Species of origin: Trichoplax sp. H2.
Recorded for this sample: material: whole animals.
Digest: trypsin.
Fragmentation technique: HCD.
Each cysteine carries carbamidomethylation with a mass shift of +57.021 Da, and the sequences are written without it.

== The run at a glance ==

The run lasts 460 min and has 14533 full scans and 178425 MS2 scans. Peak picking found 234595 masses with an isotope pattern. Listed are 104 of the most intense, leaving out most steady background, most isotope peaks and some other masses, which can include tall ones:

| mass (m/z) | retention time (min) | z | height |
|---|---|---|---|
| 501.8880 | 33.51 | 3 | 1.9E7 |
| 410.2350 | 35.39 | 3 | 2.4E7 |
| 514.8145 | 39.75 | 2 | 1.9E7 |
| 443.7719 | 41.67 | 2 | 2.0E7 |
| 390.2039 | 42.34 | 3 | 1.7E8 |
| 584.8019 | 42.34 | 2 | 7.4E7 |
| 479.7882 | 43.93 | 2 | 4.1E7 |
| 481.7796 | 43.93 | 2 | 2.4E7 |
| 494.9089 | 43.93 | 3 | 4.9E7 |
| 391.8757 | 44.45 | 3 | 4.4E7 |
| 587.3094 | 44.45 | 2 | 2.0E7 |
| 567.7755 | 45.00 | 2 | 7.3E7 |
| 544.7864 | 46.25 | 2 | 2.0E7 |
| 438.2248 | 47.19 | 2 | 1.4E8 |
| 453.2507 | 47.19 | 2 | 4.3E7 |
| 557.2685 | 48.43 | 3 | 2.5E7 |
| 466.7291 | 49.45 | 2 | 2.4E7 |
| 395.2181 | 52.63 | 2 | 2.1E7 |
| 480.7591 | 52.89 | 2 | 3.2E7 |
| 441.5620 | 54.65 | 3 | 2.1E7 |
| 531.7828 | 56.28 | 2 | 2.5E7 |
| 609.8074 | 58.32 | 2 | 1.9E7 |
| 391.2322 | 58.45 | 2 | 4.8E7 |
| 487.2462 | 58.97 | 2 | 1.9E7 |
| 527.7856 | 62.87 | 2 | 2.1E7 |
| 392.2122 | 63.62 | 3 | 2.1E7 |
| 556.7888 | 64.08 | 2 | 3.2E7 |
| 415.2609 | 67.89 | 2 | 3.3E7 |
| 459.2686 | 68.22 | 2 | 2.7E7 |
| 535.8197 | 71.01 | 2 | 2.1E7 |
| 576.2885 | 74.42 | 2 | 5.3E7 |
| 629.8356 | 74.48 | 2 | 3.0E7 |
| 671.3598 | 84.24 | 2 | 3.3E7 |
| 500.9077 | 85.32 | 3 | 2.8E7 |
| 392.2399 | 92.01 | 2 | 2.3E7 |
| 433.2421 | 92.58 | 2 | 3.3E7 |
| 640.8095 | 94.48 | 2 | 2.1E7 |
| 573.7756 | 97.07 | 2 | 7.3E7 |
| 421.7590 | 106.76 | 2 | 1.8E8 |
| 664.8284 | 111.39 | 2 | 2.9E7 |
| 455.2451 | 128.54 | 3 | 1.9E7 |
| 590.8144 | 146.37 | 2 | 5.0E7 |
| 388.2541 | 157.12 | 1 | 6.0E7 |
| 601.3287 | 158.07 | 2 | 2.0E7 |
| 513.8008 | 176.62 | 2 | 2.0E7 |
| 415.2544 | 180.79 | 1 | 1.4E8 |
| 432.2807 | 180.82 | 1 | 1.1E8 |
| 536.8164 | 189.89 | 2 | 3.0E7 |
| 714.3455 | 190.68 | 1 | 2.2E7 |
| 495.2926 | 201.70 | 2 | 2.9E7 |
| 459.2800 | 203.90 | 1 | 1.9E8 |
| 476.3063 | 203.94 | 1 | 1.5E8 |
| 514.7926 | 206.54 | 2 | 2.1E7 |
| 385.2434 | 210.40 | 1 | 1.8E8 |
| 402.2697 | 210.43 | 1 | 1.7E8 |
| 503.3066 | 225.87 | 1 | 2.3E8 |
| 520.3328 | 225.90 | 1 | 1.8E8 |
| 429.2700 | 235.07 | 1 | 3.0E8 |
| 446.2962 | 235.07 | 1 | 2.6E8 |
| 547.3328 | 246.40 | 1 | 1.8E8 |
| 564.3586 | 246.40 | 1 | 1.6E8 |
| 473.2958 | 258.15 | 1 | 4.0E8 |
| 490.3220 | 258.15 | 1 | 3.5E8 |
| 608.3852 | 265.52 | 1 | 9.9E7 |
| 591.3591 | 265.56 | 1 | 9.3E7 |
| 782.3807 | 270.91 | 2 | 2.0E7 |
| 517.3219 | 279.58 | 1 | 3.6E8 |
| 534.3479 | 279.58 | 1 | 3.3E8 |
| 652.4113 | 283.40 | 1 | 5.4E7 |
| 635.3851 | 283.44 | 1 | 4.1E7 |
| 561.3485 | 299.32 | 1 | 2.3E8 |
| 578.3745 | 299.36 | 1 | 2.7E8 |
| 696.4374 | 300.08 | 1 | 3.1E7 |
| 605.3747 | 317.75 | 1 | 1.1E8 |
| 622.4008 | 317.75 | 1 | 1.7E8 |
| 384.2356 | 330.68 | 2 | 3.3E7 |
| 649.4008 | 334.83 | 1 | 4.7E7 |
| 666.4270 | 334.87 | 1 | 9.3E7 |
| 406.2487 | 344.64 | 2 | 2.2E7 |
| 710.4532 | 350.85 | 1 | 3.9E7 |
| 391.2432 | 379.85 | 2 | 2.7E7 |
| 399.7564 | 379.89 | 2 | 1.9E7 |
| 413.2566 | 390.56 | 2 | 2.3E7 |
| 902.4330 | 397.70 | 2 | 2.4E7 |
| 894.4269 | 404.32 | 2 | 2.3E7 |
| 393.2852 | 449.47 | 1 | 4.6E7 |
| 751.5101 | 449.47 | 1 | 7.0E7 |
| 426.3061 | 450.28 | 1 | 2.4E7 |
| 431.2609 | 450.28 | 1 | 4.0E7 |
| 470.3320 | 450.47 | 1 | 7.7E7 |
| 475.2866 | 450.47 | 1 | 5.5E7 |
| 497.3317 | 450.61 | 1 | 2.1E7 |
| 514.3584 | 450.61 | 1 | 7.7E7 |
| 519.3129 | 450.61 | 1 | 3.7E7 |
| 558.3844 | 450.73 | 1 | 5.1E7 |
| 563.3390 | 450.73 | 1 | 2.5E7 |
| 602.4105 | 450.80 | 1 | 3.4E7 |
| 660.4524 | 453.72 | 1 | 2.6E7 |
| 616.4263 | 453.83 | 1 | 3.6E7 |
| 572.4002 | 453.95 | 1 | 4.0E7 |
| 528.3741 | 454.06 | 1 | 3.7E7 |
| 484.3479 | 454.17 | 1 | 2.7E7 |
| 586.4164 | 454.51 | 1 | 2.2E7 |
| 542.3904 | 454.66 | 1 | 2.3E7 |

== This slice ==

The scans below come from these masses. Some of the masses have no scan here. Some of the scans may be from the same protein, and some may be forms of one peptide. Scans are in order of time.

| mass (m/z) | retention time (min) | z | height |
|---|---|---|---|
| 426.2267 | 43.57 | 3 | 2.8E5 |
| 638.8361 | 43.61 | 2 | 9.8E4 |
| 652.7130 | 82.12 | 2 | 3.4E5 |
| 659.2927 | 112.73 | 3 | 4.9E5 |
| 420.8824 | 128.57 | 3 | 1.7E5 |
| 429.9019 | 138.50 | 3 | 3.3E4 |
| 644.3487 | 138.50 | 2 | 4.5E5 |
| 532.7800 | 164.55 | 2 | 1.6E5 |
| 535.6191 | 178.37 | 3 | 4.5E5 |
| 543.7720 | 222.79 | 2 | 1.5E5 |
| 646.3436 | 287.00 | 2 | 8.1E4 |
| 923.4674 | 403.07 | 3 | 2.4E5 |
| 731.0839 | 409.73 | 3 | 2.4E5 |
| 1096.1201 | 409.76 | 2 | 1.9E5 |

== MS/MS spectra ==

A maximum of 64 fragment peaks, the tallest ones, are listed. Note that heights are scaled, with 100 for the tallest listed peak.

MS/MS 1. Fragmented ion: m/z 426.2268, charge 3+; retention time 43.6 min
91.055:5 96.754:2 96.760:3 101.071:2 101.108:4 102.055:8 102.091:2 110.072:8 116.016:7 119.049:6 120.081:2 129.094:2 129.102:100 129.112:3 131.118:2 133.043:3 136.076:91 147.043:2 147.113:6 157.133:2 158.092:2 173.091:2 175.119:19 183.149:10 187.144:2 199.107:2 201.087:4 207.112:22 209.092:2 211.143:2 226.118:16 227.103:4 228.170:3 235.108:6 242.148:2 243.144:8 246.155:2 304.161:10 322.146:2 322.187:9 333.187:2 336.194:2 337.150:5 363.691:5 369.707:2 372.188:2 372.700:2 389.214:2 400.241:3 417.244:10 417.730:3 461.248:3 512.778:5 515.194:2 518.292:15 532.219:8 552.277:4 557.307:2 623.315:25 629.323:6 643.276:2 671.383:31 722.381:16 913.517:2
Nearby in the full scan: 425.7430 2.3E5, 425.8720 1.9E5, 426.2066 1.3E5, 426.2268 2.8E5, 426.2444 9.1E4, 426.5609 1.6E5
Best match: YAENKPLQSAR - confident
Protein: Adenosylhomocysteinase (TRIADDRAFT_24527, B3RUN3, Trichoplax adhaerens)
Peak labels: immonium Y 136.076, y6+ 671.383, a2+ 207.112, y1+ 175.119, immonium E 102.055, b2+ 235.108, y9-H2O++ 512.778, immonium K 101.108, y4+ 461.248, immonium R 129.112, y7++ 400.241, y3+ 333.187, immonium Q 101.071, y1-NH3+ 158.092, y10++ 557.307, y6++ 336.194, y2+ 246.155, ENK internal 372.188, y8+ 913.517

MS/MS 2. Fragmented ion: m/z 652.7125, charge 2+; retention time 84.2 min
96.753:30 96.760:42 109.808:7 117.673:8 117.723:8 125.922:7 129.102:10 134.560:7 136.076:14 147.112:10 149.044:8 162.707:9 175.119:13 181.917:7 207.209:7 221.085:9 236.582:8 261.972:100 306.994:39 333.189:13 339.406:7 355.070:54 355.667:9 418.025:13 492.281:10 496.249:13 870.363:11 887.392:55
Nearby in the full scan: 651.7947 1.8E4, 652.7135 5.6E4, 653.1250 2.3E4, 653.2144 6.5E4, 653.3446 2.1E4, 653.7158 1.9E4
Best match: not identified

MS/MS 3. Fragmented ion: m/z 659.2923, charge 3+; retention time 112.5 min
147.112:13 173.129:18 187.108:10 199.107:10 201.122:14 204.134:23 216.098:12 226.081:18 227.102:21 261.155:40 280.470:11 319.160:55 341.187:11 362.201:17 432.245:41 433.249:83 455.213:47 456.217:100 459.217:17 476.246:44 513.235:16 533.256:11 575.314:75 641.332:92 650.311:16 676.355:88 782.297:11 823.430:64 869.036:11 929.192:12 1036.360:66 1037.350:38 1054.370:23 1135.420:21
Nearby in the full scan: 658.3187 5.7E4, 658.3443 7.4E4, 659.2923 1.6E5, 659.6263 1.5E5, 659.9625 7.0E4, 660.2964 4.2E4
Best match: ENDENHEADVFTVNTNK - confident
Protein: 26S proteasome non-ATPase regulatory subunit 8 (TRIADDRAFT_38408, B3SAL4, Trichoplax adhaerens)
Peak labels: y6+ 676.355, y5+ 575.314, b9-H2O+ 1036.360, y7+ 823.430, y4+ 476.246, y2+ 261.155, b9-NH3+ 1037.350, b9+ 1054.370, b10-H2O+ 1135.420, TV-CO internal 173.129, b2-H2O+ 226.081, y4-NH3+ 459.217, y3+ 362.201, TV internal 201.122, y1+ 147.112, a2+ 216.098

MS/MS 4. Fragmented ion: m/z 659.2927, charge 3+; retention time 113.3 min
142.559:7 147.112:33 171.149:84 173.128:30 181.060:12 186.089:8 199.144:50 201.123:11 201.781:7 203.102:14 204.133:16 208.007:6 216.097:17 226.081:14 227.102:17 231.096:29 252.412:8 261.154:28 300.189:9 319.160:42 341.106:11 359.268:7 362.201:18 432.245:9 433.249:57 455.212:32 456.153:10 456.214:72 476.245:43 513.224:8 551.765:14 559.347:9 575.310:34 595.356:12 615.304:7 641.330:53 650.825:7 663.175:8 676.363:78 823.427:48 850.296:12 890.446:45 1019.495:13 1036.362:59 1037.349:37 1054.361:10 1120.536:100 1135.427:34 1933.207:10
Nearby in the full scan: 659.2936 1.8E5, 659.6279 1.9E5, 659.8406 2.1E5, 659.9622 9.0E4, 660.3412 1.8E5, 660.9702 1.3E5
Same precursor as scan 3. Recurring here: that scan's b9+, y1+, y2+, y3+, y4+, y5+, y6+ and y7+.
Best match: ENDENHEADVFTVNTNK - confident
Protein: 26S proteasome non-ATPase regulatory subunit 8 (TRIADDRAFT_38408, B3SAL4, Trichoplax adhaerens)
Peak labels: y6+ 676.363, b9-H2O+ 1036.362, y7+ 823.427, y4+ 476.245, b9-NH3+ 1037.349, b10-H2O+ 1135.427, y5+ 575.310, y1+ 147.112, y2+ 261.154, y3+ 362.201, a2+ 216.097, b2-H2O+ 226.081, b7-H2O+ 850.296, b3-H2O+ 341.106, b9+ 1054.361

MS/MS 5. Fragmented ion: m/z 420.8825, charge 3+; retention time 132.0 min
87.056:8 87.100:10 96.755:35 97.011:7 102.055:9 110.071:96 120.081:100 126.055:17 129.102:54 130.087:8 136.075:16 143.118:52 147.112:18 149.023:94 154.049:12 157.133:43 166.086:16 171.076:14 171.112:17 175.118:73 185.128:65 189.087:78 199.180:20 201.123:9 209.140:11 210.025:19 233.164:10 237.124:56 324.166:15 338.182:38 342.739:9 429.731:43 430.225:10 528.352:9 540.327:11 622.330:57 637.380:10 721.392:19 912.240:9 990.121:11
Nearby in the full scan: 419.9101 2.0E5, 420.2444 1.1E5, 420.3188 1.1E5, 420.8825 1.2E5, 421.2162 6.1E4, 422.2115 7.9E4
Best match: no peptide assigned

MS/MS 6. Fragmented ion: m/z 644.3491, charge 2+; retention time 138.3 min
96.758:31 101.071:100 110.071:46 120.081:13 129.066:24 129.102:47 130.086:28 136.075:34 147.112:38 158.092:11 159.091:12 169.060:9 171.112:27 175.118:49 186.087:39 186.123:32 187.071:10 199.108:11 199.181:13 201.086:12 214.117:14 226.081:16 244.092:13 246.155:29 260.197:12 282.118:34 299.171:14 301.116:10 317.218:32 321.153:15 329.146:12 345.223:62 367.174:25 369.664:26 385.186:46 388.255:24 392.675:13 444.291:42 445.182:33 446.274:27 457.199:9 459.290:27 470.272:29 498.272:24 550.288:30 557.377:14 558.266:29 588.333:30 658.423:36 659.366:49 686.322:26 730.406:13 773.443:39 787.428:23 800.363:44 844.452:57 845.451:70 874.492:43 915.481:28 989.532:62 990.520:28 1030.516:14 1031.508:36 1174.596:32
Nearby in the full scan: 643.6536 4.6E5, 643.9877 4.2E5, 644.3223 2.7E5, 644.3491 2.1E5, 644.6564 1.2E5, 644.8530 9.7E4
Best match: IGQDTDTLVVAR - confident
Protein: 26S proteasome non-ATPase regulatory subunit 8 (TRIADDRAFT_38408, B3SAL4, Trichoplax adhaerens)
Peak labels: immonium Q 101.071, y9+ 989.532, y3+ 345.223, y1+ 175.118, y8+ 874.492, y4+ 444.291, y7+ 773.443, y6+ 658.423, y11+ 1174.596, y10-H2O++ 550.288, y2+ 246.155, b2+ 171.112, b3+ 299.171, y5+ 557.377, y1-NH3+ 158.092
Apparently also in the isolation window: SGHYIQNVDAGGAAEAAGLK (3+), giving y1+ 147.112, y2+ 260.197, b3+ 282.118, y3+ 317.218, y4+ 388.255, b4+ 445.182, y5+ 459.290, b5+ 558.266, y6+ 588.333, y7+ 659.366, b6+ 686.322, y8+ 730.406, y9+ 787.428, b7+ 800.363, y10+ 844.452, y11+ 915.481, y12+ 1030.516

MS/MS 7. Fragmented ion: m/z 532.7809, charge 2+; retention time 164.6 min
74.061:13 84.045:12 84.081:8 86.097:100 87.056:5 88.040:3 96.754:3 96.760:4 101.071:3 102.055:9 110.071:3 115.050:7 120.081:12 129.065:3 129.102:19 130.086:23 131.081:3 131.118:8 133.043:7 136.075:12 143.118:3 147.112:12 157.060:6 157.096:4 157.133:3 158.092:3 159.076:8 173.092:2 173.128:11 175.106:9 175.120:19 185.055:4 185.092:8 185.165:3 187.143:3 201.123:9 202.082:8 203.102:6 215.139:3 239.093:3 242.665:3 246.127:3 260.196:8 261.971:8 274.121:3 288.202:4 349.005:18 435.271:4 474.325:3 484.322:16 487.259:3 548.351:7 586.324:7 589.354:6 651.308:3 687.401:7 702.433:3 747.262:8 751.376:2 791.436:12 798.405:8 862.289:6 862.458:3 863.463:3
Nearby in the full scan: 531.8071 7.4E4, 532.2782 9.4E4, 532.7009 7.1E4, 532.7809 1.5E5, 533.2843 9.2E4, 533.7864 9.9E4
Best match: ICNEIFLR - confident
Protein: polynucleotide adenylyltransferase (TRIADDRAFT_30173, B3S6L9, Trichoplax adhaerens)
Peak labels: immonium L/I 86.097, y1+ 175.120, immonium F 120.081, immonium E-H2O 84.045, y6+ 791.436, immonium E 102.055, immonium C(cam) 133.043, y4+ 548.351, immonium N 87.056, y3+ 435.271, y2+ 288.202, b2+ 274.121, a2+ 246.127, y1-NH3+ 158.092

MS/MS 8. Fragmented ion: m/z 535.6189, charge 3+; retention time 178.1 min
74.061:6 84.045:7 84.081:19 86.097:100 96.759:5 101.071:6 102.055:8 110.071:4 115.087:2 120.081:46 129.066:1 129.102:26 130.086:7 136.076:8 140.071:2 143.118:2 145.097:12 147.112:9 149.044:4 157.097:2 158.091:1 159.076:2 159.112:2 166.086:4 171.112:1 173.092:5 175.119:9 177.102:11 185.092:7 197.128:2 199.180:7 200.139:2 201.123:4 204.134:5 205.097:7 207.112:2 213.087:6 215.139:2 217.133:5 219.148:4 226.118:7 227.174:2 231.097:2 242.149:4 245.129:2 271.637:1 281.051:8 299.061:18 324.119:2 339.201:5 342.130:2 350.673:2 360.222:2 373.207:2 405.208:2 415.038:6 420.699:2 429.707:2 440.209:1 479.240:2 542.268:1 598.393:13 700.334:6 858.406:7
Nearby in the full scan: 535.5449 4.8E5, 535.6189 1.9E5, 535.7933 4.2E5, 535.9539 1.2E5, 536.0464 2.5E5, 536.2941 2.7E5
Best match: DPGQKPFTFQVGVGK - probable
Protein: peptidylprolyl isomerase (TRIADDRAFT_21313, B3RNT2, Trichoplax adhaerens)
Peak labels: immonium F 120.081, y1-H2O+ 129.102, immonium K-NH3 84.081, y1+ 147.112, y1-NH3+ 130.086, a2+ 185.092, immonium Q-NH3 84.045, y1++ 74.061, immonium Q 101.071, b2+ 213.087, y2+ 204.134, y4+ 360.222
Apparently also in the isolation window: ILKPQVDAIGFVGTGTHTER (4+), giving y1+ 175.119, b2+ 227.174, y3+ 405.208, y4+ 542.268, y6+ 700.334, y8+ 858.406

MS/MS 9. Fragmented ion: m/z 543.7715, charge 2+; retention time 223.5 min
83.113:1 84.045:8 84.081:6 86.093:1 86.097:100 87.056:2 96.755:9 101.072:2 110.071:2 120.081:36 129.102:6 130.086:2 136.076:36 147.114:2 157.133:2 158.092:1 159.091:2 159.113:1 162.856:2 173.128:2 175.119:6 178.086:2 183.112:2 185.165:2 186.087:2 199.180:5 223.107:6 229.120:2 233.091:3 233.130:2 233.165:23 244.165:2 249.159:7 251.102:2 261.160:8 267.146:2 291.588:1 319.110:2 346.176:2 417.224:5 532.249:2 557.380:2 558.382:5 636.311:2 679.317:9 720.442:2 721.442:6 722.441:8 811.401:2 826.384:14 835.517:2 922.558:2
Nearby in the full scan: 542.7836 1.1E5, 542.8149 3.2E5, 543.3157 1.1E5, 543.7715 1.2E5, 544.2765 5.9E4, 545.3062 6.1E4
Best match: IFFFDNQR - confident
Protein: 26S proteasome non-ATPase regulatory subunit 8 (TRIADDRAFT_38408, B3SAL4, Trichoplax adhaerens)
Peak labels: immonium L/I 86.097, immonium F 120.081, a2+ 233.165, y6+ 826.384, y5+ 679.317, b2+ 261.160, immonium Q-NH3 84.045, y1+ 175.119, y3+ 417.224, immonium N 87.056, immonium Q 101.072, y4+ 532.249, y1-NH3+ 158.092

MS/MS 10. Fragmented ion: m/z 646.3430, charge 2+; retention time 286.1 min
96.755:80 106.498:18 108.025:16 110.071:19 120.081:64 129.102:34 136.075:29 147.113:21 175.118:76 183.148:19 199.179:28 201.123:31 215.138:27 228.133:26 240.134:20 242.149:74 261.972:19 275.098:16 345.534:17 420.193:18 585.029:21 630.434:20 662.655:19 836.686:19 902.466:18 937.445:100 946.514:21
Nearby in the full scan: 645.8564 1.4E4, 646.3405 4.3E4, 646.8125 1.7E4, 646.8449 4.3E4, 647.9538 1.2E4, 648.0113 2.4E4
Best match: unassigned

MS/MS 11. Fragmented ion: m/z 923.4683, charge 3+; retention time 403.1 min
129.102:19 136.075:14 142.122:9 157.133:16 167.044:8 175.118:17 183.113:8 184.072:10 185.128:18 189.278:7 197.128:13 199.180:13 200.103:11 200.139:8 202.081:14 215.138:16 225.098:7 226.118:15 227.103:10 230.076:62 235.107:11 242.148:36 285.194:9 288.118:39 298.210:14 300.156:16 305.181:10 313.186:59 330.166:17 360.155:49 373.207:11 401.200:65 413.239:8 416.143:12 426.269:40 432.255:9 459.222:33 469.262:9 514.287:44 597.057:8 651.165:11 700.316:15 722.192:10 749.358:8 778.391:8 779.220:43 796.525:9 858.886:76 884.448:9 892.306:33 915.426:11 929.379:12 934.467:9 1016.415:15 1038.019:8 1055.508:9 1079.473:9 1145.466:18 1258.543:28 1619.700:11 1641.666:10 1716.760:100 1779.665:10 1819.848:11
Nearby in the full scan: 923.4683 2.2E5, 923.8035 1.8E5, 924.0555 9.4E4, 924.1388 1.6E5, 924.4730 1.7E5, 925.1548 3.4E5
Best match: LTDALIQAIIPFDVIESNDEMQHR - confident
Protein: polynucleotide adenylyltransferase (TRIADDRAFT_30173, B3S6L9, Trichoplax adhaerens)
Peak labels: y14+ 1716.760, y14++ 858.886, b4+ 401.200, IQA internal 313.186, PFD internal 360.155, b5+ 514.287, ALIQ internal 426.269, TDA internal 288.118, PFDV internal 459.222, y10+ 1258.543, y9+ 1145.466, b3+ 330.166, y1+ 175.118, DAL internal 300.156, b2+ 215.138, y5+ 700.316, y8+ 1016.415, ALI internal 298.210, b2-H2O+ 197.128, y7+ 929.379, y15++ 915.426, y13+ 1619.700, a4+ 373.207, DALI internal 413.239

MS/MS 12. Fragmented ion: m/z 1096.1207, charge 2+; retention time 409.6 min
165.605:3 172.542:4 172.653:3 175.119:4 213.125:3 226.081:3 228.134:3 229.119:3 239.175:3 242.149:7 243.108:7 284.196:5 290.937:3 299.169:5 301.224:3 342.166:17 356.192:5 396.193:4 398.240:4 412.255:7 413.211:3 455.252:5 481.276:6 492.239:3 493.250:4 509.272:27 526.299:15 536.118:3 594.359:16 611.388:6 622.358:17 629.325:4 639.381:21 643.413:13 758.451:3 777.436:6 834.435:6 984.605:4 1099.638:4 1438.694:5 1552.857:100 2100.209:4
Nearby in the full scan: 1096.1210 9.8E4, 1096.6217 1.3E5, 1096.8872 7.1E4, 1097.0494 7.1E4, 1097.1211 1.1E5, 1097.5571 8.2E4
Best match: LGLQNIPENLDLLDLELLR - confident
Protein: polynucleotide adenylyltransferase (TRIADDRAFT_30173, B3S6L9, Trichoplax adhaerens)
Peak labels: y13+ 1552.857, b5-NH3+ 509.272, b6+ 639.381, b6-NH3+ 622.358, b5+ 526.299, y5+ 643.413, QN internal 243.108, LQ internal 242.149, b4+ 412.255, a6+ 611.388, b3+ 284.196, LQN internal 356.192, GLQ internal 299.169, y9+ 1099.638, y8+ 984.605, y1+ 175.119, NI internal 228.134, GLQN internal 413.211, LD internal 229.119

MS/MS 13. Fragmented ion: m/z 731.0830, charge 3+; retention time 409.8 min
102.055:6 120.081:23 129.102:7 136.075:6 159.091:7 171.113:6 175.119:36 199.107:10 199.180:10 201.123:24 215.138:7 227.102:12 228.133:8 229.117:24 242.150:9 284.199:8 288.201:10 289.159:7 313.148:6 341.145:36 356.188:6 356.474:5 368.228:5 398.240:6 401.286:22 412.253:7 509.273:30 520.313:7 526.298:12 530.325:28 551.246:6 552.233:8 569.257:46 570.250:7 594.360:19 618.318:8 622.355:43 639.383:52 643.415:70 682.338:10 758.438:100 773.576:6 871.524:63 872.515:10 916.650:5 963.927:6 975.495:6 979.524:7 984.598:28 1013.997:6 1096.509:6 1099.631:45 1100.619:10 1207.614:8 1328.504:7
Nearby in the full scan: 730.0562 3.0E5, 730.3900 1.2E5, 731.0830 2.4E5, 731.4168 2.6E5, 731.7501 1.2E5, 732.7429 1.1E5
Same neutral mass as scan 12, in a different charge state and at about the same time. Recurring here: scan 12's b3+, b4+, b5+, b6+, y1+, y5+, y8+ and y9+.
Best match: LGLQNIPENLDLLDLELLR - confident
Protein: polynucleotide adenylyltransferase (TRIADDRAFT_30173, B3S6L9, Trichoplax adhaerens)
Peak labels: y6+ 758.438, y5+ 643.415, y7+ 871.524, b6+ 639.383, PENLD internal 569.257, y9+ 1099.631, b6-NH3+ 622.355, PEN internal 341.145, y1+ 175.119, b5-NH3+ 509.273, y4+ 530.325, y8+ 984.598, LD-CO internal 201.123, LD internal 229.117, y3+ 401.286, PE internal 227.102, b5+ 526.298, y2+ 288.201, PENLDL internal 682.338, PE-CO internal 199.107, LQ internal 242.150, b3+ 284.199, NI internal 228.133, b11+ 1207.614, b9+ 979.524, b4+ 412.253, b2+ 171.113, immonium E 102.055

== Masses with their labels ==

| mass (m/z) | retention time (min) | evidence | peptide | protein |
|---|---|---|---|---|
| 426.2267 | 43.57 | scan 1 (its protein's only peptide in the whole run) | YAENKPLQSAR | Adenosylhomocysteinase (B3RUN3) (rests on one peptide) |
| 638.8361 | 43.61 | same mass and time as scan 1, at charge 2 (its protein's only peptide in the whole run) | YAENKPLQSAR | Adenosylhomocysteinase (B3RUN3) (rests on one peptide) |
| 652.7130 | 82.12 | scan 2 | unassigned | - |
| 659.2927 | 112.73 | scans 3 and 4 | ENDENHEADVFTVNTNK | 26S proteasome non-ATPase regulatory subunit 8 (B3SAL4) |
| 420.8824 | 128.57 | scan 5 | unassigned | - |
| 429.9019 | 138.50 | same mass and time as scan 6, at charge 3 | IGQDTDTLVVAR | 26S proteasome non-ATPase regulatory subunit 8 (B3SAL4) |
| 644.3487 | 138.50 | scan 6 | IGQDTDTLVVAR | 26S proteasome non-ATPase regulatory subunit 8 (B3SAL4) |
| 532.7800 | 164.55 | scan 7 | ICNEIFLR | polynucleotide adenylyltransferase (B3S6L9) |
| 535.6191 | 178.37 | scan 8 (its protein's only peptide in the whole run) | DPGQKPFTFQVGVGK | peptidylprolyl isomerase (B3RNT2) (rests on one peptide) |
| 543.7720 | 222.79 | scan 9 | IFFFDNQR | 26S proteasome non-ATPase regulatory subunit 8 (B3SAL4) |
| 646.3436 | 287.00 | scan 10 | unassigned | - |
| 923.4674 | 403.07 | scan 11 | LTDALIQAIIPFDVIESNDEMQHR | polynucleotide adenylyltransferase (B3S6L9) |
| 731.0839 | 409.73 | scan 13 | LGLQNIPENLDLLDLELLR | polynucleotide adenylyltransferase (B3S6L9) |
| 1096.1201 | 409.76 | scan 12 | LGLQNIPENLDLLDLELLR | polynucleotide adenylyltransferase (B3S6L9) |

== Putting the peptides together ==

- Scans 3, 4, 6 and 9: 3 peptides of 26S proteasome non-ATPase regulatory subunit 8 (TRIADDRAFT_38408, B3SAL4, Trichoplax adhaerens). These scans cover residues 52-63, 208-215 and 239-255 of its 271 residues.
- Scans 7, 11, 12 and 13: 3 peptides of polynucleotide adenylyltransferase (TRIADDRAFT_30173, B3S6L9, Trichoplax adhaerens). These scans cover residues 4-27, 139-157 and 312-319 of its 405 residues.